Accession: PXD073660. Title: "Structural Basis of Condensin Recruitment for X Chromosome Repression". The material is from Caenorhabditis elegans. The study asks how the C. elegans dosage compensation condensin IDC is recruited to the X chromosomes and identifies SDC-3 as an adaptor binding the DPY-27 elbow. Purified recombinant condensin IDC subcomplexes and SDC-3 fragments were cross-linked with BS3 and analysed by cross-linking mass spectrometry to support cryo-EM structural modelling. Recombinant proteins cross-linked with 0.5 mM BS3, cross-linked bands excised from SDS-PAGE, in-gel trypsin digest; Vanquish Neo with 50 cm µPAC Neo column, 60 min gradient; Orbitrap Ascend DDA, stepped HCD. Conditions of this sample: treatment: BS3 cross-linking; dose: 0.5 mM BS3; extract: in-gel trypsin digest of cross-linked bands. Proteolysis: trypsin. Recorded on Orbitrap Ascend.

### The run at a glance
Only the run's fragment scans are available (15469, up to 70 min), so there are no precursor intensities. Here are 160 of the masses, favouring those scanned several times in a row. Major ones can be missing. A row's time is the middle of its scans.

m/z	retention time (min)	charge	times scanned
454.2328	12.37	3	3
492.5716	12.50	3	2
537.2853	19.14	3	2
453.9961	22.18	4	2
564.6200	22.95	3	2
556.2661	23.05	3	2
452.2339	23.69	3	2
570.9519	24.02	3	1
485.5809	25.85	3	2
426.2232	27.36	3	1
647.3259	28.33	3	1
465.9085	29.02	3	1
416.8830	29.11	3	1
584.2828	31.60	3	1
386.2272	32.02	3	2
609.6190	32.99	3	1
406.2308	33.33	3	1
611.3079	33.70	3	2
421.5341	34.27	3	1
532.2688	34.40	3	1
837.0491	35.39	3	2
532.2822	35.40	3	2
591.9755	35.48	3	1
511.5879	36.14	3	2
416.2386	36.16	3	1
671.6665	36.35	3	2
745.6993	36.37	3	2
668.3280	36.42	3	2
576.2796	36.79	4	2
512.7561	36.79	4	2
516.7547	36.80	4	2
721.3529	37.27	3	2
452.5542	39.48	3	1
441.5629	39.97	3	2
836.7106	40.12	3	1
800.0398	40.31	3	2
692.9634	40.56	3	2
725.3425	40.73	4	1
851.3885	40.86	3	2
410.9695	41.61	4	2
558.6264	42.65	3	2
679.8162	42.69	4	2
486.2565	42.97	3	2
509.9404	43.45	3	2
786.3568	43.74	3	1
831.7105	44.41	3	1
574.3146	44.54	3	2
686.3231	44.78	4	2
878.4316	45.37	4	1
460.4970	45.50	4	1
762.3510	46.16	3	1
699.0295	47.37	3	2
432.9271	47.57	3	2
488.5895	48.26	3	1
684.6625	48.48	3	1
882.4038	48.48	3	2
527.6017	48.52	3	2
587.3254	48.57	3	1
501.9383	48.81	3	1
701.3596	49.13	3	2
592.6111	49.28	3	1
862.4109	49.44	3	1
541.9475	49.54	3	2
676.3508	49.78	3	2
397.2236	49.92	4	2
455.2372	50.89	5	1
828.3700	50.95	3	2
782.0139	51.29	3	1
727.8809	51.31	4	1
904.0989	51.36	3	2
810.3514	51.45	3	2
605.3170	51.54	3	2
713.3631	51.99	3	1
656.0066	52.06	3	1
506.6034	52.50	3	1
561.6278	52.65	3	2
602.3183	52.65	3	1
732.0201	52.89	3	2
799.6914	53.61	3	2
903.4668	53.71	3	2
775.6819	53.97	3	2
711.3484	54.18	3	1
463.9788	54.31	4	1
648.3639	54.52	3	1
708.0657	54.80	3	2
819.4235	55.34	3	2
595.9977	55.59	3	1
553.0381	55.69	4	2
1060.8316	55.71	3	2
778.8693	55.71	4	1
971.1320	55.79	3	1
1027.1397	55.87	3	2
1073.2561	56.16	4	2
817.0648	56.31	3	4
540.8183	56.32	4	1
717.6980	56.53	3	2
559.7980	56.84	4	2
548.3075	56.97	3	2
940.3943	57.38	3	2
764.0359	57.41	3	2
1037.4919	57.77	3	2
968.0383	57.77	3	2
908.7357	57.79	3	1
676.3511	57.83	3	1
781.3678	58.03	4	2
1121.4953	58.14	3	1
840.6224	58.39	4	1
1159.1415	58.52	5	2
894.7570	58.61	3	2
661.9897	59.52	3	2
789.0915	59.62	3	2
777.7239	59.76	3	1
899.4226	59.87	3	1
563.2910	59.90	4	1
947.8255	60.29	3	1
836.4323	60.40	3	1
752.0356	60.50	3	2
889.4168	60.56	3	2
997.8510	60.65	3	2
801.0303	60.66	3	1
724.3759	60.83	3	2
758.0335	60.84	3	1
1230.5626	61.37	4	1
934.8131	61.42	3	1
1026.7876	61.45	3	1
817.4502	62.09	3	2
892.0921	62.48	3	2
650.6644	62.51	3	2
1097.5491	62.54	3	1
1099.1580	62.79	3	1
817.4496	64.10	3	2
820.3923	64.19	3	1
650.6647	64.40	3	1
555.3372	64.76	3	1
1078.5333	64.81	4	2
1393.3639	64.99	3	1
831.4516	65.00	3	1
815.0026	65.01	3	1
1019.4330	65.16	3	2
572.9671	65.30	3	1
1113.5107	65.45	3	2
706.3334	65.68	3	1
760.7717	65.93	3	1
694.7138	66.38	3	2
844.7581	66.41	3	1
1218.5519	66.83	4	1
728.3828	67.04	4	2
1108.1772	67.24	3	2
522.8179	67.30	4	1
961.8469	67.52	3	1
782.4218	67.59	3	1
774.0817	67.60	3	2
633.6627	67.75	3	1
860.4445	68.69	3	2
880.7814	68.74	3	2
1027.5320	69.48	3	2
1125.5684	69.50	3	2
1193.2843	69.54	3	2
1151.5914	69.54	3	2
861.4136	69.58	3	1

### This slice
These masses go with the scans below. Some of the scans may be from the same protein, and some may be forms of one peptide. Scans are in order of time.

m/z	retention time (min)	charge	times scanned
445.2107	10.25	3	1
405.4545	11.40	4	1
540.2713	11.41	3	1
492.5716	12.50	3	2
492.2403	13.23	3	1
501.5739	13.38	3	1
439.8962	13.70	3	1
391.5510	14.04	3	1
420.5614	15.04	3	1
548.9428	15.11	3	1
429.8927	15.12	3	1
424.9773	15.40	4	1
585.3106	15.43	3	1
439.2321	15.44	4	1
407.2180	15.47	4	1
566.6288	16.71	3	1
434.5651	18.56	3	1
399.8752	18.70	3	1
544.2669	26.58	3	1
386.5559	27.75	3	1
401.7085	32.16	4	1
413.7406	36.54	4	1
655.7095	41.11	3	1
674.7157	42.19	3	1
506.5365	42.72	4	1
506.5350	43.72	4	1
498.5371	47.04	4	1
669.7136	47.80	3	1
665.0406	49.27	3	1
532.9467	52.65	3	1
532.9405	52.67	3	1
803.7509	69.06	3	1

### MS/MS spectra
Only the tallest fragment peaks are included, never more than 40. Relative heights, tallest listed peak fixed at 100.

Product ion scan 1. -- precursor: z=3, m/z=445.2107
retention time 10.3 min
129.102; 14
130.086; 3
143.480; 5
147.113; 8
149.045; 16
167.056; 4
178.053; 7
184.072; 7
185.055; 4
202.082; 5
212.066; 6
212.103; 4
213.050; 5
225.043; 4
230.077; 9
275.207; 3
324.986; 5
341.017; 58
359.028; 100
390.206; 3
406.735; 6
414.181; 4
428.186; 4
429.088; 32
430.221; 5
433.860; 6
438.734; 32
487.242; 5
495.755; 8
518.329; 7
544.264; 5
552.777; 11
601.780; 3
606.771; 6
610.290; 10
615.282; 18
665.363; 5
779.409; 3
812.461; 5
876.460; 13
Assignments:
* 147.113 = y1
* 275.207 = y2
* 518.329 = y5
* 665.363 = y6
* 779.409 = y7
* 390.206 = y7++
* 876.460 = y8
* 438.734 = y8++
* 495.755 = y9++
* 552.777 = y10++
* 610.290 = y11++
* 230.077 = b2
* 129.102 = y1-H2O
* 130.086 = y1-NH3
* 812.461 = y8-CH4SO
* 406.735 = y8-CH4SO++
* 430.221 = y8-NH3++
* 487.242 = y9-NH3++
* 544.264 = y10-NH3++
* 601.780 = y11-NH3++
* 212.066 = b2-H2O
* 213.050 = b2-NH3
* 202.082 = a2
Rank 1: NDNNPNM[Oxidation]SGVKK
Match confidence: very strong
From: Chromosome condensation protein dpy-27 (dpy-27, P48996)

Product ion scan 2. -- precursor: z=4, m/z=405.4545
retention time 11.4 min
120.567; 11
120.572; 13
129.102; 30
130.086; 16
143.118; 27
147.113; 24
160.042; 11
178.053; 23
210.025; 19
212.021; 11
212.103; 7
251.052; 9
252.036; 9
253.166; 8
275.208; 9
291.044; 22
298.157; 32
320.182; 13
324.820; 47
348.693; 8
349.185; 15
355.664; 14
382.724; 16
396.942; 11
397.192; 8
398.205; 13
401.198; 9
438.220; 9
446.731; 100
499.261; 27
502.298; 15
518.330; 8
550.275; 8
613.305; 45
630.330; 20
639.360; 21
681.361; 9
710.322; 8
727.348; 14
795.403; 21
Compared with scan 1, the neutral mass is about 285.18 Da heavier. Recurring here: scan 1's y1, y2 and y5.
Assignments:
* 147.113 = y1
* 275.208 = y2
* 518.330 = y5
* 681.361 = y6
* 795.403 = y7
* 398.205 = y7++
* 446.731 = y8++
* 298.157 = y8+++
* 499.261 = b4
* 613.305 = b5
* 727.348 = b6
* 129.102 = y1-H2O
* 130.086 = y1-NH3
* 438.220 = y8-NH3++
* 253.166 = b2-NH3
* 710.322 = b6-NH3
* 355.664 = b6-NH3++
* 401.198 = prec-NH3++++
* 212.103 = NP internal
Rank 1: IRNDNNPNM[Dioxidation]SGVKK
Match confidence: strong
From: Chromosome condensation protein dpy-27 (dpy-27, P48996)

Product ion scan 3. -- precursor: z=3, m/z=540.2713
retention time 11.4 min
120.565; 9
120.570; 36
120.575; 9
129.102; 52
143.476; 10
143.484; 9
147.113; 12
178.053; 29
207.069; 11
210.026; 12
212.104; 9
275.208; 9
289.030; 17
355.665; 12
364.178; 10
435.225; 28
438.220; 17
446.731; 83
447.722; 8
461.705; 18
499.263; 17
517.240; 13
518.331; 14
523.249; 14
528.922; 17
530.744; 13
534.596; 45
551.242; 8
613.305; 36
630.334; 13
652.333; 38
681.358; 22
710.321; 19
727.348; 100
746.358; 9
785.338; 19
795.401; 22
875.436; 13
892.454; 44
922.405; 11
Same neutral mass as scan 2, in a different charge state and at about the same time. Recurring here: that scan's b5, b6, y1, y2, y5, y6, y7 and y8++.
Assignments:
* 147.113 = y1
* 275.208 = y2
* 518.331 = y5
* 681.358 = y6
* 795.401 = y7
* 892.454 = y8
* 446.731 = y8++
* 499.263 = b4
* 613.305 = b5
* 727.348 = b6
* 364.178 = b6++
* 551.242 = b9++
* 129.102 = y1-H2O
* 875.436 = y8-NH3
* 438.220 = y8-NH3++
* 710.321 = b6-NH3
* 355.665 = b6-NH3++
* 534.596 = prec-NH3+++
* 212.104 = NP internal
Rank 1: IRNDNNPNM[Dioxidation]SGVKK
Match confidence: strong
From: Chromosome condensation protein dpy-27 (dpy-27, P48996)

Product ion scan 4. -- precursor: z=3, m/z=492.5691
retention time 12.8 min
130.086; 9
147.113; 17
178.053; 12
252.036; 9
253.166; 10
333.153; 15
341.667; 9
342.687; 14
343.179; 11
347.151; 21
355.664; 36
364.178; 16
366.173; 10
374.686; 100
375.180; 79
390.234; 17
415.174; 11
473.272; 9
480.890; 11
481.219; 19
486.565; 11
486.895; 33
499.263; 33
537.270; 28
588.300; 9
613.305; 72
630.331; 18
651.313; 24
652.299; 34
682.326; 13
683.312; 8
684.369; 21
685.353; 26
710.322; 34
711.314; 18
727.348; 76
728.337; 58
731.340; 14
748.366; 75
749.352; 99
Against scan 2, the neutral mass is about 143.10 Da lighter. The peaks in common include that scan's b4, b5, b6 and y1. Shifted by that mass, divided by the ion's charge: scan 2's y7 to 652.299 (y6 here), y8++ to 375.180 (y7++ here).
Assignments:
* 147.113 = y1
* 390.234 = y4
* 537.270 = y5
* 652.299 = y6
* 749.352 = y7
* 375.180 = y7++
* 499.263 = b4
* 613.305 = b5
* 727.348 = b6
* 364.178 = b6++
* 130.086 = y1-NH3
* 473.272 = y5-CH4SO
* 588.300 = y6-CH4SO
* 685.353 = y7-CH4SO
* 731.340 = y7-H2O
* 343.179 = y7-CH4SO++
* 366.173 = y7-H2O++
* 253.166 = b2-NH3
* 710.322 = b6-NH3
* 355.664 = b6-NH3++
* 486.565 = prec-H2O+++
* 486.895 = prec-NH3+++
Rank 1: IRNDNNPN[Deamidated]M[Oxidation]SGVK
Match confidence: strong
From: Chromosome condensation protein dpy-27 (dpy-27, P48996)

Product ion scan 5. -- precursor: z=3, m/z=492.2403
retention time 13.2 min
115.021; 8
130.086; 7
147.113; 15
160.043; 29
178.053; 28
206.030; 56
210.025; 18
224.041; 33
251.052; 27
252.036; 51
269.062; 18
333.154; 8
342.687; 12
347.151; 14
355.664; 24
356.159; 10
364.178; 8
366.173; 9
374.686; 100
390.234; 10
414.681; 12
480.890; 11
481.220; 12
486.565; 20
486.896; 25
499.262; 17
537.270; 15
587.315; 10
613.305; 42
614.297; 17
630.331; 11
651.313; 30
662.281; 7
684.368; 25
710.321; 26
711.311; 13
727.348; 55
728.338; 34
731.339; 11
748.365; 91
Relative to scan 4, the neutral mass is about 0.99 Da lighter. The peaks in common include that scan's b4, b5, b6, b6++, y1, y4 and y5. Moved by the same mass, divided by the ion's charge: that scan's y6 to 651.313, y7 to 748.365, y7++ to 374.686.
Assignments:
* 147.113 = y1
* 390.234 = y4
* 537.270 = y5
* 651.313 = y6
* 748.365 = y7
* 374.686 = y7++
* 499.262 = b4
* 613.305 = b5
* 727.348 = b6
* 364.178 = b6++
* 130.086 = y1-NH3
* 587.315 = y6-CH4SO
* 684.368 = y7-CH4SO
* 731.339 = y7-NH3
* 342.687 = y7-CH4SO++
* 366.173 = y7-NH3++
* 710.321 = b6-NH3
* 355.664 = b6-NH3++
* 486.565 = prec-NH3+++
* 486.896 = prec-NH3+++ 13C
Rank 1: IRNDNNPNM[Oxidation]SGVK
Match confidence: very strong
From: Chromosome condensation protein dpy-27 (dpy-27, P48996)

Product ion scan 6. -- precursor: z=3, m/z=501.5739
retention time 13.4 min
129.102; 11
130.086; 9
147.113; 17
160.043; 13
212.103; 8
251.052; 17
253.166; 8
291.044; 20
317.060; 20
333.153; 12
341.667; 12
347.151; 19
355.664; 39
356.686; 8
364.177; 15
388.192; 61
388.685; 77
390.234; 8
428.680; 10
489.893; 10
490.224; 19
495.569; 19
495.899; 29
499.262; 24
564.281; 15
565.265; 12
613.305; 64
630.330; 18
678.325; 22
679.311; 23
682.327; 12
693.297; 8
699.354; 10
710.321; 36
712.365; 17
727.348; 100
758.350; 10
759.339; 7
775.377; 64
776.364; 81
Relative to scan 5, this peptide measures about 28.00 Da heavier. Shared peaks include that scan's b4, b5, b6, b6++ and y1. Shifted by that mass, divided by the ion's charge: scan 5's y5 to 565.265, y6 to 679.311, y7 to 776.364, y7++ to 388.685.
Assignments:
* 147.113 = y1
* 565.265 = y5
* 679.311 = y6
* 776.364 = y7
* 388.685 = y7++
* 499.262 = b4
* 613.305 = b5
* 727.348 = b6
* 364.177 = b6++
* 129.102 = y1-H2O
* 130.086 = y1-NH3
* 712.365 = y7-CH4SO
* 758.350 = y7-H2O
* 759.339 = y7-NH3
* 356.686 = y7-CH4SO++
* 253.166 = b2-NH3
* 710.321 = b6-NH3
* 355.664 = b6-NH3++
* 699.354 = a6
* 495.569 = prec-H2O+++
* 495.899 = prec-NH3+++
* 212.103 = NP internal
Rank 1: IRNDNNPNM[Oxidation]S[Formyl]GVK
Match confidence: strong
From: Chromosome condensation protein dpy-27 (dpy-27, P48996)

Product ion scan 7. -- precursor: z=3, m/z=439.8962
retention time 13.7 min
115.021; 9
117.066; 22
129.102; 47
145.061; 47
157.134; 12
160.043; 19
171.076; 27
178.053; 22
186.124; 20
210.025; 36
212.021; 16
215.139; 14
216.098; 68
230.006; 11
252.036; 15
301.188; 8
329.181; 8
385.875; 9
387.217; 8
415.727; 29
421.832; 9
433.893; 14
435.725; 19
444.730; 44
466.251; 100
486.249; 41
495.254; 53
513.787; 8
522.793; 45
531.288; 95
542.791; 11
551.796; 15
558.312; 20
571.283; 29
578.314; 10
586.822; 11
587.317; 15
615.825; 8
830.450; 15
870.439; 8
Assignments: no ion series assigned
Rank 1: not identified

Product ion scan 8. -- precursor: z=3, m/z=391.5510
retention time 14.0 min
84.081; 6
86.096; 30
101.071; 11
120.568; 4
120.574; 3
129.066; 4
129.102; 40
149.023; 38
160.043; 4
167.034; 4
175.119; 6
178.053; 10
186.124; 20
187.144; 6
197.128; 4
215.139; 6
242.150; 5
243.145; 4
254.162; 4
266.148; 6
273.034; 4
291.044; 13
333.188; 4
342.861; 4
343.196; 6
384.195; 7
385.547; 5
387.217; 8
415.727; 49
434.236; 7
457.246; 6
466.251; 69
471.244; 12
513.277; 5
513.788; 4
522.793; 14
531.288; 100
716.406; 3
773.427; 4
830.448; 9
Assignments:
* 175.119 = y1
* 333.188 = y3
* 434.236 = y4
* 531.288 = y5
* 266.148 = y5++
* 716.406 = y7
* 773.427 = y8
* 387.217 = y8++
* 830.448 = y9
* 415.727 = y9++
* 466.251 = y10++
* 522.793 = y11++
* 129.066 = b2
* 242.150 = b3
* 343.196 = b4
* 513.277 = y5-H2O
* 513.788 = y11-H2O++
* 101.071 = a2
* 385.547 = prec-H2O+++
* 186.124 = GK internal
* 187.144 = LT-CO internal
* 197.128 = LT-H2O internal
* 215.139 = LT internal
* 243.145 = GGK internal
* 84.081 = imm K-NH3
* 86.096 = imm L/I
Rank 1: GALTGGGKPTTGR
Match confidence: very strong
From: Chromosome condensation protein dpy-27 (dpy-27, P48996)

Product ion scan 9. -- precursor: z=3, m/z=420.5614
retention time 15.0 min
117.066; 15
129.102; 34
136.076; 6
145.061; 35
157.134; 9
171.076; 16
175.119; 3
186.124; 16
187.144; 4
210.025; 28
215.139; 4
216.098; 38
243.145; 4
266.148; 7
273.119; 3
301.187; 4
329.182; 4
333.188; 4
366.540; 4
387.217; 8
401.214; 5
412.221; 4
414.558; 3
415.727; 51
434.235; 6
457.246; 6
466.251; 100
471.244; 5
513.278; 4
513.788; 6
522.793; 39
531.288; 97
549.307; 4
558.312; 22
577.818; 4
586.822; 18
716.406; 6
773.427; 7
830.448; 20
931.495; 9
Relative to scan 8, the neutral mass is about 87.03 Da heavier. Recurring here: scan 8's y5++, y7, y8, y8++, y9, y9++, y10++ and y11++. Moved by the same mass: scan 8's b2 to 216.098 (b3 here), b3 to 329.182 (b4 here).
Assignments:
* 175.119 = y1
* 333.188 = y3
* 434.235 = y4
* 531.288 = y5
* 266.148 = y5++
* 716.406 = y7
* 773.427 = y8
* 387.217 = y8++
* 830.448 = y9
* 415.727 = y9++
* 931.495 = y10
* 466.251 = y10++
* 522.793 = y11++
* 558.312 = y12++
* 586.822 = y13++
* 145.061 = b2
* 216.098 = b3
* 329.182 = b4
* 513.278 = y5-H2O
* 457.246 = y10-H2O++
* 513.788 = y11-H2O++
* 549.307 = y12-H2O++
* 577.818 = y13-H2O++
* 412.221 = b5-H2O
* 117.066 = a2
* 301.187 = a4
* 414.558 = prec-H2O+++
* 186.124 = GK internal
* 187.144 = LT-CO internal
* 215.139 = LT internal
* 243.145 = GGK internal
* 273.119 = TGGG internal
Rank 1: SGALTGGGKPTTGR
Match confidence: very strong
From: Chromosome condensation protein dpy-27 (dpy-27, P48996)

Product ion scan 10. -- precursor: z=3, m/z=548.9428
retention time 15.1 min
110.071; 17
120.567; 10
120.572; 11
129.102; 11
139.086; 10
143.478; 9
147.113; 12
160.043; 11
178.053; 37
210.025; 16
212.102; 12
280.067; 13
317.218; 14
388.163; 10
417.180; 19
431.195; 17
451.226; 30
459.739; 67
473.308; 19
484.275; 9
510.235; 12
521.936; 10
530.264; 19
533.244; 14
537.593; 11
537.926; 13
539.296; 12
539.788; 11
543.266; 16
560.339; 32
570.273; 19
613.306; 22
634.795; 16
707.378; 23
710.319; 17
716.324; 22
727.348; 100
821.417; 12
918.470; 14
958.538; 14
Relative to scan 5, this peptide measures about 170.11 Da heavier. The peaks in common include that scan's b5, b6 and y1. Moved by the same mass, divided by the ion's charge: scan 5's y4 to 560.339 (y5 here), y5 to 707.378 (y6 here), y6 to 821.417 (y7 here), y7 to 918.470 (y8 here), y7++ to 459.739 (y8++ here).
Assignments:
* 147.113 = y1
* 317.218 = y2
* 473.308 = y4
* 560.339 = y5
* 707.378 = y6
* 821.417 = y7
* 918.470 = y8
* 459.739 = y8++
* 613.306 = b5
* 727.348 = b6
* 129.102 = y1-H2O
* 451.226 = y8-NH3++
* 710.319 = b6-NH3
* 543.266 = prec-NH3+++
* 212.102 = NP internal
Rank 1: IRNDNNPNM[Oxidation]SGVK[Acetyl]K
Match confidence: strong
From: Chromosome condensation protein dpy-27 (dpy-27, P48996)

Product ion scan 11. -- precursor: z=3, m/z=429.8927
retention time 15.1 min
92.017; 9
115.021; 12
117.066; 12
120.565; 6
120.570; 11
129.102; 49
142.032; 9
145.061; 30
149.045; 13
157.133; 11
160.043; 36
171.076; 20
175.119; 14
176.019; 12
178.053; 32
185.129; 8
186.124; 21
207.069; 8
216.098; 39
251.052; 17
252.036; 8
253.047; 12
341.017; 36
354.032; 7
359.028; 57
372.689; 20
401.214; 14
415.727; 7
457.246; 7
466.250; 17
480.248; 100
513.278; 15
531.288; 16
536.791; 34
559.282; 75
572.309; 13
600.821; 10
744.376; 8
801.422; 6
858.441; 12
Assignments:
* 175.119 = y1
* 559.282 = y5
* 801.422 = y8
* 401.214 = y8++
* 858.441 = y9
* 480.248 = y10++
* 536.791 = y11++
* 572.309 = y12++
* 600.821 = y13++
* 145.061 = b2
* 216.098 = b3
* 117.066 = a2
* 157.133 = AL-CO internal
* 185.129 = AL internal
* 186.124 = GK internal
Rank 1: SGALTGGGKPT[Formyl]TGR
Match confidence: weak
Close rivals: SGALTGGGKPTT[Formyl]GR, weak
Localization is not certain.
From: Chromosome condensation protein dpy-27 (dpy-27, P48996), if the peptide is right

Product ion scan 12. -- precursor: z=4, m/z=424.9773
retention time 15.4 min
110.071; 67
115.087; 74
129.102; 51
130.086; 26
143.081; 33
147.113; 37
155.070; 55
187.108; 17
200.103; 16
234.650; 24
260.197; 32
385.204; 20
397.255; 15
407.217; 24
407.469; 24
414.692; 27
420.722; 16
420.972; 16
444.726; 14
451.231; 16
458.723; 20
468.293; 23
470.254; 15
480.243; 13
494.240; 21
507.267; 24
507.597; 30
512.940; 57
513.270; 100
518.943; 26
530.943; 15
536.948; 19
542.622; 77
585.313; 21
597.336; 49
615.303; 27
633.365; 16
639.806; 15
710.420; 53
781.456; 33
Assignments:
* 147.113 = y1
* 260.197 = y2
* 397.255 = y3
* 468.293 = y4
* 234.650 = y4++
* 597.336 = y5
* 710.420 = y6
* 781.456 = y7
* 585.313 = y10++
* 518.943 = y13+++
* 542.622 = y14+++
* 407.217 = y14++++
* 143.081 = b2
* 458.723 = b8++
* 494.240 = b9++
* 615.303 = b11++
* 129.102 = y1-H2O
* 130.086 = y1-NH3
* 115.087 = a2
* 420.722 = prec-NH3++++
* 200.103 = AQ internal
* 451.231 = HALE internal
* 110.071 = imm H
* 407.469 = y14++++ 13C
* 420.972 = prec-NH3++++ 13C
Rank 1: AAQEKHNHALEAHLK
Match confidence: very strong
From: Chromosome condensation protein dpy-27 (dpy-27, P48996)

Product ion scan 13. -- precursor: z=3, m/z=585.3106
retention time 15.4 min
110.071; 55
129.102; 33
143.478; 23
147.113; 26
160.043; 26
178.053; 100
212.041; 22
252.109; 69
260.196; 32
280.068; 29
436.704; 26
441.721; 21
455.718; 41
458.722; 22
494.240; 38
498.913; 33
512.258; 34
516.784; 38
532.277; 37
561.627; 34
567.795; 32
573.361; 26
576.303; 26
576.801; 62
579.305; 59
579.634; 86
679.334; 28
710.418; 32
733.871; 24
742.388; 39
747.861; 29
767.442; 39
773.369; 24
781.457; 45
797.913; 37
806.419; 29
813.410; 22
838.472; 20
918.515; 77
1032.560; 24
Assignments:
* 147.113 = y1
* 260.196 = y2
* 710.418 = y6
* 781.457 = y7
* 918.515 = y8
* 1032.560 = y9
* 516.784 = y9++
* 742.388 = y12++
* 806.419 = y13++
* 561.627 = y14+++
* 679.334 = b12++
* 747.861 = b13++
* 129.102 = y1-H2O
* 576.303 = y10-H2O++
* 576.801 = y10-NH3++
* 733.871 = y12-NH3++
* 797.913 = y13-NH3++
* 579.634 = prec-NH3+++
* 252.109 = HN internal
* 110.071 = imm H
Rank 1: AAQEK[Carbamidomethyl]HNHALEAHLK
Match confidence: very weak
Close rivals: AAQEKH[Carbamidomethyl]NHALEAHLK, very weak; AAQE[Carbamidomethyl]KHNHALEAHLK, very weak
Localization is not certain.
From: Chromosome condensation protein dpy-27 (dpy-27, P48996), if the peptide is right

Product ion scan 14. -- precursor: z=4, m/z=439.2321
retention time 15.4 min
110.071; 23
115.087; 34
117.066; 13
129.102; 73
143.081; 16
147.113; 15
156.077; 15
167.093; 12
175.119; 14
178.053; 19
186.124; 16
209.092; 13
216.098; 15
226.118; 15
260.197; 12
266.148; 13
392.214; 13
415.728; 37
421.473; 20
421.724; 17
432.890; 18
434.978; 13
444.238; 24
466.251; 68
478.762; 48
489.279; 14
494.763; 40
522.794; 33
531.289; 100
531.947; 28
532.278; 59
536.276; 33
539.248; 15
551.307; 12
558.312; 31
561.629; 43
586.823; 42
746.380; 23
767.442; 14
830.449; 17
Assignments:
* 147.113 = y1
* 260.197 = y2
* 767.442 = y6
* 561.629 = y14+++
* 421.473 = y14++++
* 143.081 = b2
* 129.102 = y1-H2O
* 115.087 = a2
* 434.978 = prec-NH3++++
* 110.071 = imm H
* 421.724 = y14++++ 13C
Rank 1: AAQEKHNHALEAH[Carbamidomethyl]LK
Match confidence: very weak
Close rivals: AAQEKHNHALE[Carbamidomethyl]AHLK, very weak
Localization is not certain.
From: Chromosome condensation protein dpy-27 (dpy-27, P48996), if the peptide is right

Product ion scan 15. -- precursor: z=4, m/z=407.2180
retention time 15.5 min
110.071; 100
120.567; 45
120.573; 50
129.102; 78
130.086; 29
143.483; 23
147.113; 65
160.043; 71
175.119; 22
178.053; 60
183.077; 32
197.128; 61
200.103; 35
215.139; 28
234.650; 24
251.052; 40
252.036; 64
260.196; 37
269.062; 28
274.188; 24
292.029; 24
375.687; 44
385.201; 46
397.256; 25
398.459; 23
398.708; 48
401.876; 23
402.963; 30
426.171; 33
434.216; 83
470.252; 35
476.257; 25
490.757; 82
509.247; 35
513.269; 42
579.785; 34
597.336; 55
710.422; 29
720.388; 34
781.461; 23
Against scan 12, this peptide measures about 71.04 Da lighter. The peaks in common include that scan's y1, y2, y3, y4++, y5, y6 and y7. Shifted by that mass, divided by the ion's charge: that scan's b11++ to 579.785 (b10++ here).
Assignments:
* 147.113 = y1
* 260.196 = y2
* 397.256 = y3
* 234.650 = y4++
* 597.336 = y5
* 710.422 = y6
* 781.461 = y7
* 476.257 = y12+++
* 200.103 = b2
* 579.785 = b10++
* 129.102 = y1-H2O
* 130.086 = y1-NH3
* 183.077 = b2-NH3
* 402.963 = prec-NH3++++
* 509.247 = EKHN internal
* 110.071 = imm H
Rank 1: AQEKHNHALEAHLK
Match confidence: very strong
From: Chromosome condensation protein dpy-27 (dpy-27, P48996)

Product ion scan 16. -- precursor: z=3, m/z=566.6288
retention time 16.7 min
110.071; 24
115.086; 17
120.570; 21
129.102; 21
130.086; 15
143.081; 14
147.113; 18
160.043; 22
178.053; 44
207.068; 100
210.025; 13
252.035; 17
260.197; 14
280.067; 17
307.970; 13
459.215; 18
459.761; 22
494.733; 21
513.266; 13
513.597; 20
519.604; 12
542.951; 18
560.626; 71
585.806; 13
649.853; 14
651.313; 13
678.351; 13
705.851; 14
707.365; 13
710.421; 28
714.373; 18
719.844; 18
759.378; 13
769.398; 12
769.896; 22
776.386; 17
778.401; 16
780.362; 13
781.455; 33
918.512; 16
Compared with scan 12, the neutral mass is about 0.98 Da heavier. Recurring here: that scan's b2, y1, y2, y6 and y7. Shifted by that mass, divided by the ion's charge: that scan's b8++ to 459.215, b9++ to 494.733, y10++ to 585.806, y14+++ to 542.951.
Assignments:
* 147.113 = y1
* 260.197 = y2
* 710.421 = y6
* 781.455 = y7
* 918.512 = y8
* 459.761 = y8++
* 585.806 = y10++
* 649.853 = y11++
* 714.373 = y12++
* 778.401 = y13++
* 542.951 = y14+++
* 143.081 = b2
* 780.362 = b7
* 459.215 = b8++
* 494.733 = b9++
* 651.313 = b12++
* 719.844 = b13++
* 776.386 = b14++
* 129.102 = y1-H2O
* 130.086 = y1-NH3
* 769.398 = y13-H2O++
* 769.896 = y13-NH3++
* 115.086 = a2
* 560.626 = prec-H2O+++
* 110.071 = imm H
Rank 1: AAQEKHN[Deamidated]HALEAHLK
Match confidence: strong
From: Chromosome condensation protein dpy-27 (dpy-27, P48996)

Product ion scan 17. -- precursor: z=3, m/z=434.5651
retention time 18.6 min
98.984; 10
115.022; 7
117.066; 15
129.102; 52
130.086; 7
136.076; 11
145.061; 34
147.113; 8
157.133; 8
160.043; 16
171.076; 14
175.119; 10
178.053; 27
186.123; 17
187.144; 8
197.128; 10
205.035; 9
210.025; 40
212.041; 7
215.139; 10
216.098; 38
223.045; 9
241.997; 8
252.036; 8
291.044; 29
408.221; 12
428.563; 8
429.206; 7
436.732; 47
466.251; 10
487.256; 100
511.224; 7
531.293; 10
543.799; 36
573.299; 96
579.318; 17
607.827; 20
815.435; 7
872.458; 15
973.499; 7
Assignments: no ion series assigned
Rank 1: unidentified

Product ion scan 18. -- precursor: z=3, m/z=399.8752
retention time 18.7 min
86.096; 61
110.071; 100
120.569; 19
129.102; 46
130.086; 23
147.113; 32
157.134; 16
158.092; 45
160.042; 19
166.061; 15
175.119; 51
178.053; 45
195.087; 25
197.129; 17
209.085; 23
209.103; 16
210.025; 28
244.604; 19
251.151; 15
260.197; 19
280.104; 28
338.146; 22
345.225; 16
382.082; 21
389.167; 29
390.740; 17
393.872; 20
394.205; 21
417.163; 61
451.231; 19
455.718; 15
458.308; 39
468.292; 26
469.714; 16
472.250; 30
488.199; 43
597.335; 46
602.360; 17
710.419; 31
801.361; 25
Compared with scan 15, this peptide measures about 428.24 Da lighter. Shared peaks include scan 15's y1, y2, y5 and y6.
Assignments:
* 147.113 = y1
* 260.197 = y2
* 468.292 = y4
* 597.335 = y5
* 710.419 = y6
* 166.061 = b1
* 280.104 = b2
* 417.163 = b3
* 209.085 = b3++
* 488.199 = b4
* 244.604 = b4++
* 801.361 = b7
* 469.714 = b8++
* 129.102 = y1-H2O
* 130.086 = y1-NH3
* 389.167 = a3
* 393.872 = prec-H2O+++
* 209.103 = HA internal
* 251.151 = HL internal
* 338.146 = EAH internal
* 451.231 = HALE internal
* 86.096 = imm L/I
* 110.071 = imm H
* 394.205 = prec-H2O+++ 13C
Rank 1: [Formyl]-HNHALEAHLK
Match confidence: strong
From: Chromosome condensation protein dpy-27 (dpy-27, P48996)

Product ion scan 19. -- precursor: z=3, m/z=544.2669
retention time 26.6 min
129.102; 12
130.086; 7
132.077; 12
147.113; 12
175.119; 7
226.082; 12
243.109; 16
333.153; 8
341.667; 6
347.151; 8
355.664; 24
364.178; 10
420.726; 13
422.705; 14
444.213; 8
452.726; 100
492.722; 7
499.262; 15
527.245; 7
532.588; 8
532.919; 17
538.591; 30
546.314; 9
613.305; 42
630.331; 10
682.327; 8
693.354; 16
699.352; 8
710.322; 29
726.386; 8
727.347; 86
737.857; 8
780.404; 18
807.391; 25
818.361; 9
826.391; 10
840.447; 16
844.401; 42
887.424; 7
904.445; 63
Compared with scan 6, this peptide measures about 128.08 Da heavier. Recurring here: scan 6's b4, b5, b6, b6++ and y1. Shifted by that mass, divided by the ion's charge: scan 6's y5 to 693.354 (y6 here), y6 to 807.391 (y7 here), y7 to 904.445 (y8 here), y7++ to 452.726 (y8++ here).
Assignments:
* 147.113 = y1
* 546.314 = y5
* 693.354 = y6
* 807.391 = y7
* 904.445 = y8
* 452.726 = y8++
* 499.262 = b4
* 613.305 = b5
* 727.347 = b6
* 364.178 = b6++
* 129.102 = y1-H2O
* 130.086 = y1-NH3
* 887.424 = y8-NH3
* 444.213 = y8-NH3++
* 710.322 = b6-NH3
* 355.664 = b6-NH3++
* 699.352 = a6
* 538.591 = prec-NH3+++
Rank 1: IRNDNNPNM[Oxidation]SGVK[Formyl]K
Match confidence: weak
Close rivals: IRNDNNPNM[Oxidation]S[Formyl]GVKK, very weak
Localization is not certain.
From: Chromosome condensation protein dpy-27 (dpy-27, P48996)

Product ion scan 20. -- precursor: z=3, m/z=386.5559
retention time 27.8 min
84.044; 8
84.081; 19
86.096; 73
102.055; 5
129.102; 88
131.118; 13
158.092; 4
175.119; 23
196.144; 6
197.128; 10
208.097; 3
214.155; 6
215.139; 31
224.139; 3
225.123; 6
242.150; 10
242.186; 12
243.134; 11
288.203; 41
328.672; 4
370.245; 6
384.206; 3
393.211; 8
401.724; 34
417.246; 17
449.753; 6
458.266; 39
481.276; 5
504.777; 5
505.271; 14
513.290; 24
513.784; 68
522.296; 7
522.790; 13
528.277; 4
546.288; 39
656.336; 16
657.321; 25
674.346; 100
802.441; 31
Assignments:
* 175.119 = y1
* 288.203 = y2
* 417.246 = y3
* 546.288 = y4
* 674.346 = y5
* 802.441 = y6
* 401.724 = y6++
* 458.266 = y7++
* 522.790 = y8++
* 243.134 = b2
* 158.092 = y1-NH3
* 528.277 = y4-H2O
* 656.336 = y5-H2O
* 657.321 = y5-NH3
* 328.672 = y5-H2O++
* 393.211 = y6-NH3++
* 449.753 = y7-NH3++
* 513.784 = y8-H2O++
* 225.123 = b2-H2O
* 215.139 = a2
* 242.186 = LK internal
* 370.245 = LKQ internal
* 84.044 = imm E-H2O
* 84.081 = imm K-NH3
* 86.096 = imm L/I
* 102.055 = imm E
Rank 1: LQ[Deamidated]LKQEEIR
Match confidence: strong
Close rivals: LQLKQEEIR via the M+1 peak, very weak
The extra dalton could be deamidation or an isotope peak.
From: Chromosome condensation protein dpy-27 (dpy-27, P48996)

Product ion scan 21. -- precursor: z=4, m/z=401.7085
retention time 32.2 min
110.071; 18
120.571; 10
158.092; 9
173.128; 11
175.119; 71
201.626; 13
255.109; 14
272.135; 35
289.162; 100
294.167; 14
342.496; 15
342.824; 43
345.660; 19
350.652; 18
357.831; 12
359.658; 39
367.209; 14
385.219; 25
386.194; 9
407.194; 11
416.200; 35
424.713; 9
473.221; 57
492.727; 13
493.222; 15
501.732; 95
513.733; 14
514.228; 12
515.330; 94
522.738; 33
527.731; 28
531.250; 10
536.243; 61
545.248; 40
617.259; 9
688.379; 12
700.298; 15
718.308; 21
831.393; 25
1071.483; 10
Assignments:
* 175.119 = y1
* 289.162 = y2
* 201.626 = y3++
* 515.330 = y4
* 294.167 = b2
* 617.259 = b4
* 718.308 = b5
* 359.658 = b5++
* 831.393 = b6
* 416.200 = b6++
* 473.221 = b7++
* 501.732 = b8++
* 545.248 = b9++
* 158.092 = y1-NH3
* 272.135 = y2-NH3
* 385.219 = y3-NH3
* 700.298 = b5-H2O
* 350.652 = b5-H2O++
* 407.194 = b6-H2O++
* 492.727 = b8-H2O++
* 493.222 = b8-NH3++
* 1071.483 = b9-H2O
* 536.243 = b9-H2O++
* 110.071 = imm H
Rank 1: HRYC[Carbamidomethyl]TLNGSILNR
Match confidence: very strong
From: Chromosome condensation protein dpy-27 (dpy-27, P48996)

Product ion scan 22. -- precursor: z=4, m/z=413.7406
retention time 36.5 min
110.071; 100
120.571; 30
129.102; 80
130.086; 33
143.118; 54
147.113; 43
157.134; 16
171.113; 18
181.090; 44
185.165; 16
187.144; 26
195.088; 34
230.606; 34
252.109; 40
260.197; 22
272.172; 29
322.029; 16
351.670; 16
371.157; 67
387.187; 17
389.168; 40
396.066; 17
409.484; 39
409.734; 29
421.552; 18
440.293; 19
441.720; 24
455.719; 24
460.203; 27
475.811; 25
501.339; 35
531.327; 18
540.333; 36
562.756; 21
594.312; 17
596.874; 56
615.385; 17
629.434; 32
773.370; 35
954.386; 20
Assignments:
* 147.113 = y1
* 260.197 = y2
* 501.339 = y4
* 629.434 = y5
* 440.293 = y7++
* 475.811 = y8++
* 540.333 = y9++
* 596.874 = y10++
* 252.109 = b2
* 389.168 = b3
* 195.088 = b3++
* 460.203 = b4
* 230.606 = b4++
* 351.670 = b6++
* 773.370 = b7
* 387.187 = b7++
* 455.719 = b8++
* 129.102 = y1-H2O
* 130.086 = y1-NH3
* 531.327 = y9-H2O++
* 371.157 = b3-H2O
* 409.484 = prec-NH3++++
* 110.071 = imm H
* 409.734 = prec-NH3++++ 13C
Rank 1: HNHALEAHLKLQLK
Match confidence: very strong
From: Chromosome condensation protein dpy-27 (dpy-27, P48996)

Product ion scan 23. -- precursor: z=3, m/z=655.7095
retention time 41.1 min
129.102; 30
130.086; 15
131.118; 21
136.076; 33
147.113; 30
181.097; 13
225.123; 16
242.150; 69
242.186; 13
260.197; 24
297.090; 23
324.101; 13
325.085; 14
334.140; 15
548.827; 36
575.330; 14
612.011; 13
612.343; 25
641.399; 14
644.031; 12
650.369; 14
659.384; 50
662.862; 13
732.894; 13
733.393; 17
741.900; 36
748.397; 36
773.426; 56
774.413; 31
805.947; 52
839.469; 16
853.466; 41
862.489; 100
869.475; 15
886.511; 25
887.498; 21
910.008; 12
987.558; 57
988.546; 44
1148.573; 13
Assignments:
* 147.113 = y1
* 260.197 = y2
* 641.399 = y6
* 548.827 = y10++
* 741.900 = y13++
* 805.947 = y14++
* 862.489 = y15++
* 575.330 = y15+++
* 242.150 = b2
* 869.475 = b7
* 662.862 = b11++
* 748.397 = b13++
* 853.466 = b15++
* 910.008 = b16++
* 129.102 = y1-H2O
* 130.086 = y1-NH3
* 242.186 = y2-H2O
* 732.894 = y13-H2O++
* 733.393 = y13-NH3++
* 225.123 = b2-NH3
Rank 1: LQLKQEEIRADNGPIIK
Match confidence: very strong
From: Chromosome condensation protein dpy-27 (dpy-27, P48996)

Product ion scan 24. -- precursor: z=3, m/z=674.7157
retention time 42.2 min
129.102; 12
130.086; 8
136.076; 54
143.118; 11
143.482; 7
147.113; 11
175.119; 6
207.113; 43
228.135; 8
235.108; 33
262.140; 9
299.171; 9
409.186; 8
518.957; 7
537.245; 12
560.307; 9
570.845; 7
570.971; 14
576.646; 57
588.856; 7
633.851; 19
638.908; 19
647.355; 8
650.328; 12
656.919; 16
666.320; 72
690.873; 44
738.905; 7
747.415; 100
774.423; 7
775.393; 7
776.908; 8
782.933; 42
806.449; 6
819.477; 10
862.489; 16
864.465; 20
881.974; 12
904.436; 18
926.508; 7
Assignments:
* 147.113 = y1
* 862.489 = y15++
* 299.171 = b2
* 776.908 = b13++
* 881.974 = b15++
* 129.102 = y1-H2O
* 130.086 = y1-NH3
* 143.118 = a1
Rank 1: [Carbamidomethyl]-LQLKQEEIRADNGPIIK
Match confidence: very weak
From: Chromosome condensation protein dpy-27 (dpy-27, P48996), if the peptide is right

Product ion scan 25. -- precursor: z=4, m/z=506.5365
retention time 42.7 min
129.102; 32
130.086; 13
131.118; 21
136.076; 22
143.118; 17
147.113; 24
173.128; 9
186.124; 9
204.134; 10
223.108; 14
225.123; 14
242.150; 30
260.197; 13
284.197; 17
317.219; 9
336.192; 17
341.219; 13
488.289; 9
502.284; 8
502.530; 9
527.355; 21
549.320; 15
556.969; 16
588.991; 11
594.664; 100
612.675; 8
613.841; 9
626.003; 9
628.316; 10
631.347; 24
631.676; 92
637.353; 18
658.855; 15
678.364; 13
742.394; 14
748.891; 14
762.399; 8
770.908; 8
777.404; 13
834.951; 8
Assignments: no ion series assigned
Rank 1: no reliable match

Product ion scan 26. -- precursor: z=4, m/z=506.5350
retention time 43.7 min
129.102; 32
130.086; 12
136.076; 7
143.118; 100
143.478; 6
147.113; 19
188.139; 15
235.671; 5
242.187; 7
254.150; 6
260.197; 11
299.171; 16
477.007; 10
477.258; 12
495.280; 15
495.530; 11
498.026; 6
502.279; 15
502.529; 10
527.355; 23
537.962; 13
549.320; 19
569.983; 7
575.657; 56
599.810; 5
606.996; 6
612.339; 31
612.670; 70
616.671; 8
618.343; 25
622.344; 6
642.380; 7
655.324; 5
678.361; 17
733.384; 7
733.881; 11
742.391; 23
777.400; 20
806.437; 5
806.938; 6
Assignments:
* 147.113 = y1
* 260.197 = y2
* 235.671 = y4++
* 527.355 = y5
* 777.400 = b13++
* 129.102 = y1-H2O
* 130.086 = y1-NH3
* 242.187 = y2-H2O
* 733.384 = y13-NH3++
* 502.279 = prec-NH3++++
* 502.529 = prec-NH3++++ 13C
* 733.881 = y13-NH3++ 13C
Rank 1: LQLK[Carboxymethyl]QEEIRADNGPIIK
Match confidence: very weak
From: Chromosome condensation protein dpy-27 (dpy-27, P48996), if the peptide is right

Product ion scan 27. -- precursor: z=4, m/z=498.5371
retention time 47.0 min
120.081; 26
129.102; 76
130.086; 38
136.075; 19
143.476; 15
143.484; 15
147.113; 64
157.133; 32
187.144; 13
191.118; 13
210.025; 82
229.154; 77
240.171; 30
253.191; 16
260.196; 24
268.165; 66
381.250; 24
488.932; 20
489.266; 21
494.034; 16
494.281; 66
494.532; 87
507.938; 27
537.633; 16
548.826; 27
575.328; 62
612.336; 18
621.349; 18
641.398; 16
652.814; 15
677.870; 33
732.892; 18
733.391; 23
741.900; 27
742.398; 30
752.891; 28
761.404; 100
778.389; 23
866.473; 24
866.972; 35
Compared with scan 23, the neutral mass is about 26.01 Da heavier. The peaks in common include scan 23's y1, y2, y6, y10++, y13++ and y15+++. Shifted by that mass, divided by the ion's charge: scan 23's b2 to 268.165, b13++ to 761.404, b15++ to 866.473.
Assignments:
* 147.113 = y1
* 260.196 = y2
* 187.144 = y3++
* 641.398 = y6
* 548.826 = y10++
* 677.870 = y12++
* 741.900 = y13++
* 537.633 = y14+++
* 575.328 = y15+++
* 268.165 = b2
* 381.250 = b3
* 732.892 = b12++
* 488.932 = b12+++
* 761.404 = b13++
* 507.938 = b13+++
* 866.473 = b15++
* 129.102 = y1-H2O
* 130.086 = y1-NH3
* 733.391 = y13-NH3++
* 752.891 = b13-NH3++
* 240.171 = a2
* 494.034 = prec-H2O++++
* 494.281 = prec-NH3++++
* 489.266 = b12+++ 13C
* 494.532 = prec-NH3++++ 13C
* 742.398 = y13++ 13C
* 866.972 = b15++ 13C
Rank 1: [Delta:H(2)C(2)]-LQLKQEEIRADNGPIIK
Match confidence: strong
From: Chromosome condensation protein dpy-27 (dpy-27, P48996)

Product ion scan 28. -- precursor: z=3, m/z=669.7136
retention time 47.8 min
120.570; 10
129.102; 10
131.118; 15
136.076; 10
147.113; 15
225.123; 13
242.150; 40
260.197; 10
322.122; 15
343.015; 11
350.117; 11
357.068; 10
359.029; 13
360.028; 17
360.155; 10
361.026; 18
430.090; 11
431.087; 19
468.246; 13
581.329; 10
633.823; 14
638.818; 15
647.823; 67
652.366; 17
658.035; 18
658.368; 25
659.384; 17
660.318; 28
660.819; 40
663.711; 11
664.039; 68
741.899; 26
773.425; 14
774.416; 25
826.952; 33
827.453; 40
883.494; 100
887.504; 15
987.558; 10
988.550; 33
Assignments:
* 147.113 = y1
* 260.197 = y2
* 741.899 = y13++
* 826.952 = y14++
* 883.494 = y15++
* 242.150 = b2
* 129.102 = y1-H2O
* 225.123 = b2-NH3
* 663.711 = prec-H2O+++
* 664.039 = prec-NH3+++
* 827.453 = y14++ 13C
Rank 1: LQLK[Acetyl]QEEIRADNGPIIK
Match confidence: weak
From: Chromosome condensation protein dpy-27 (dpy-27, P48996), if the peptide is right

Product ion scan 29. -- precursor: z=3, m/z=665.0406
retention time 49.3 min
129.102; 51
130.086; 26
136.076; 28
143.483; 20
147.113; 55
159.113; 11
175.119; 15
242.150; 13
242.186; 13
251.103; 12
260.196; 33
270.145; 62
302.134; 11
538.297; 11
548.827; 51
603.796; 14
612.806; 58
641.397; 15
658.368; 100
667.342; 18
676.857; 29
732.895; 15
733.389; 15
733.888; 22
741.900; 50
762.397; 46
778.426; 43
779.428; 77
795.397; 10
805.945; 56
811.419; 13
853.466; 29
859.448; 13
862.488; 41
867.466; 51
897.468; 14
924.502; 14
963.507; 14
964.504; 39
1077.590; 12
Compared with scan 23, this peptide measures about 27.99 Da heavier. Recurring here: that scan's y1, y2, y6, y10++, y13++, y14++ and y15++. Shifted by that mass, divided by the ion's charge: scan 23's b2 to 270.145, b7 to 897.468, b11++ to 676.857, b13++ to 762.397, b15++ to 867.466.
Assignments:
* 147.113 = y1
* 260.196 = y2
* 641.397 = y6
* 548.827 = y10++
* 741.900 = y13++
* 805.945 = y14++
* 862.488 = y15++
* 270.145 = b2
* 897.468 = b7
* 676.857 = b11++
* 733.888 = b12++
* 762.397 = b13++
* 867.466 = b15++
* 129.102 = y1-H2O
* 130.086 = y1-NH3
* 242.186 = y2-H2O
* 732.895 = y13-H2O++
* 733.389 = y13-NH3++
* 242.150 = a2
Rank 1: [Formyl]-LQLKQEEIRADNGPIIK
Match confidence: strong
From: Chromosome condensation protein dpy-27 (dpy-27, P48996)

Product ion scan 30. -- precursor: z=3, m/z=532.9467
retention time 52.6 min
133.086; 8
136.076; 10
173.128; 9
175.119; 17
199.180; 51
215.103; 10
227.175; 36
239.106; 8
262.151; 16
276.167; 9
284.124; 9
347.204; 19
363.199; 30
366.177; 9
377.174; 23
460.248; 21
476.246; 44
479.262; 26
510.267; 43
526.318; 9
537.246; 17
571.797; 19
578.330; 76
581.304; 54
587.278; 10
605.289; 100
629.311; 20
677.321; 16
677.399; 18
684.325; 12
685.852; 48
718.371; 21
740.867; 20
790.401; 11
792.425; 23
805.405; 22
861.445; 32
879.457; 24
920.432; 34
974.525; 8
Assignments:
* 175.119 = y1
* 276.167 = y2
* 347.204 = y3
* 476.246 = y4
* 605.289 = y5
* 718.371 = y6
* 805.405 = y7
* 920.432 = y8
* 366.177 = b3
* 479.262 = b4
* 578.330 = b5
* 677.399 = b6
* 792.425 = b7
* 879.457 = b8
* 587.278 = y5-H2O
* 861.445 = b8-H2O
* 974.525 = b9-H2O
* 199.180 = IL-CO internal
* 215.103 = VD internal
* 227.175 = IL internal
Rank 1: HDILVVDSLEEATR
Match confidence: very strong
From: Chromosome condensation protein dpy-27 (dpy-27, P48996)

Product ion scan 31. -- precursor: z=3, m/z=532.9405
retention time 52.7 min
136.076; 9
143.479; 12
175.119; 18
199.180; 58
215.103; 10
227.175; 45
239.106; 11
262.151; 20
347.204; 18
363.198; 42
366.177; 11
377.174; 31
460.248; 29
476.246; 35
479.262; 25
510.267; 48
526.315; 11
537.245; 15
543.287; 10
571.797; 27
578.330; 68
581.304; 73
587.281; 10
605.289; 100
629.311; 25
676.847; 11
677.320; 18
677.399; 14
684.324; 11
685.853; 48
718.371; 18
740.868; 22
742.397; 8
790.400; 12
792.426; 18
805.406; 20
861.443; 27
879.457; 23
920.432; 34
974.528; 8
Same precursor as scan 30 and at about the same time. Shared peaks include that scan's b8, y1, y3, y4, y5, y6, y7 and y8.
Assignments:
* 175.119 = y1
* 347.204 = y3
* 476.246 = y4
* 605.289 = y5
* 718.371 = y6
* 805.406 = y7
* 920.432 = y8
* 366.177 = b3
* 479.262 = b4
* 578.330 = b5
* 677.399 = b6
* 792.426 = b7
* 879.457 = b8
* 587.281 = y5-H2O
* 861.443 = b8-H2O
* 974.528 = b9-H2O
* 199.180 = IL-CO internal
* 215.103 = VD internal
* 227.175 = IL internal
Rank 1: HDILVVDSLEEATR
Match confidence: strong
From: Chromosome condensation protein dpy-27 (dpy-27, P48996)

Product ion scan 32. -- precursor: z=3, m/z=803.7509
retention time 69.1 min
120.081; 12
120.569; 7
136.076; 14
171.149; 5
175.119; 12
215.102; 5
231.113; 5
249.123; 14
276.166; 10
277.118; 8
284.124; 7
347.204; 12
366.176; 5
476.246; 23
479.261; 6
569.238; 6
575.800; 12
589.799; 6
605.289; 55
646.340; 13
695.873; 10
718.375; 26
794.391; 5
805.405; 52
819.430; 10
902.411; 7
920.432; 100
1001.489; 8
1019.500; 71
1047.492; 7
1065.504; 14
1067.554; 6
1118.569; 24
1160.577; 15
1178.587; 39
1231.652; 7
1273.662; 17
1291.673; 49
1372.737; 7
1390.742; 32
Relative to scan 30, this peptide measures about 812.41 Da heavier. The peaks in common include scan 30's y1, y2, y3, y4, y5, y6, y7 and y8. Shifted by that mass: that scan's b3 to 1178.587 (b9 here), b4 to 1291.673 (b10 here), b5 to 1390.742 (b11 here).
Assignments:
* 175.119 = y1
* 276.166 = y2
* 347.204 = y3
* 476.246 = y4
* 605.289 = y5
* 718.375 = y6
* 805.405 = y7
* 920.432 = y8
* 1019.500 = y9
* 1118.569 = y10
* 1231.652 = y11
* 277.118 = b2
* 1065.504 = b8
* 1178.587 = b9
* 589.799 = b9++
* 1291.673 = b10
* 646.340 = b10++
* 1390.742 = b11
* 695.873 = b11++
* 1001.489 = y9-H2O
* 569.238 = b4-H2O
* 1047.492 = b8-H2O
* 1160.577 = b9-H2O
* 1273.662 = b10-H2O
* 1372.737 = b11-H2O
* 249.123 = a2
* 215.102 = VD internal
* 366.176 = IHD internal
* 479.261 = LIHD internal
* 120.081 = imm F
* 136.076 = imm Y
Rank 1: EFYFLIHDILVVDSLEEATR
Match confidence: very strong
From: Chromosome condensation protein dpy-27 (dpy-27, P48996)

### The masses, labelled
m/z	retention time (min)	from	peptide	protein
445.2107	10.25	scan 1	NDNNPNM[Oxidation]SGVKK	dpy-27
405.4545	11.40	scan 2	IRNDNNPNM[Dioxidation]SGVKK	dpy-27
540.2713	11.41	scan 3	IRNDNNPNM[Dioxidation]SGVKK	dpy-27
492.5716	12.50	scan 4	IRNDNNPN[Deamidated]M[Oxidation]SGVK	dpy-27
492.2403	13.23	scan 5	IRNDNNPNM[Oxidation]SGVK	dpy-27
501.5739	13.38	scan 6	IRNDNNPNM[Oxidation]S[Formyl]GVK	dpy-27
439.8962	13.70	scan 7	unassigned	-
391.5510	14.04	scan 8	GALTGGGKPTTGR	dpy-27
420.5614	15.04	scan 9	SGALTGGGKPTTGR	dpy-27
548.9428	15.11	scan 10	IRNDNNPNM[Oxidation]SGVK[Acetyl]K	dpy-27
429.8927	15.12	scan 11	SGALTGGGKPT[Formyl]TGR (only a guess)	dpy-27, if the peptide is right
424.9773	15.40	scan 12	AAQEKHNHALEAHLK	dpy-27
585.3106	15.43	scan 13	AAQEK[Carbamidomethyl]HNHALEAHLK (only a guess)	dpy-27, if the peptide is right
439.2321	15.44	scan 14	AAQEKHNHALEAH[Carbamidomethyl]LK (only a guess)	dpy-27, if the peptide is right
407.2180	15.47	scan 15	AQEKHNHALEAHLK	dpy-27
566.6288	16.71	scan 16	AAQEKHN[Deamidated]HALEAHLK	dpy-27
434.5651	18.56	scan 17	unassigned	-
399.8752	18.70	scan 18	[Formyl]-HNHALEAHLK	dpy-27
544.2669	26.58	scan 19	IRNDNNPNM[Oxidation]SGVK[Formyl]K (site uncertain)	dpy-27
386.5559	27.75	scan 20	LQ[Deamidated]LKQEEIR	dpy-27
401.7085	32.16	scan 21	HRYC[Carbamidomethyl]TLNGSILNR	dpy-27
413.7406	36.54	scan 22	HNHALEAHLKLQLK	dpy-27
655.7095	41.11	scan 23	LQLKQEEIRADNGPIIK	dpy-27
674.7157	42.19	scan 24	[Carbamidomethyl]-LQLKQEEIRADNGPIIK (only a guess)	dpy-27, if the peptide is right
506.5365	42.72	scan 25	unassigned	-
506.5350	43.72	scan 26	LQLK[Carboxymethyl]QEEIRADNGPIIK (only a guess)	dpy-27, if the peptide is right
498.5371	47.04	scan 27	[Delta:H(2)C(2)]-LQLKQEEIRADNGPIIK	dpy-27
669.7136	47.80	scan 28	LQLK[Acetyl]QEEIRADNGPIIK (only a guess)	dpy-27, if the peptide is right
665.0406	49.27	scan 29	[Formyl]-LQLKQEEIRADNGPIIK	dpy-27
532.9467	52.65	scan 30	HDILVVDSLEEATR	dpy-27
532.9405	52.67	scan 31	HDILVVDSLEEATR	dpy-27
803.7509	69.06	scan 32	EFYFLIHDILVVDSLEEATR	dpy-27

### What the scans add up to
- Scans 1, 2, 3, 4, 5, 6, 8, 9, 10, 12, 15, 16, 18, 19, 20, 21, 22, 23, 27, 29, 30, 31 and 32: 14 peptides of Chromosome condensation protein dpy-27 (dpy-27, P48996). These scans cover residues 716-735, 744-784 and 792-823 of its 1469 residues. Scans 11, 13, 14, 24, 26 and 28 may belong here too.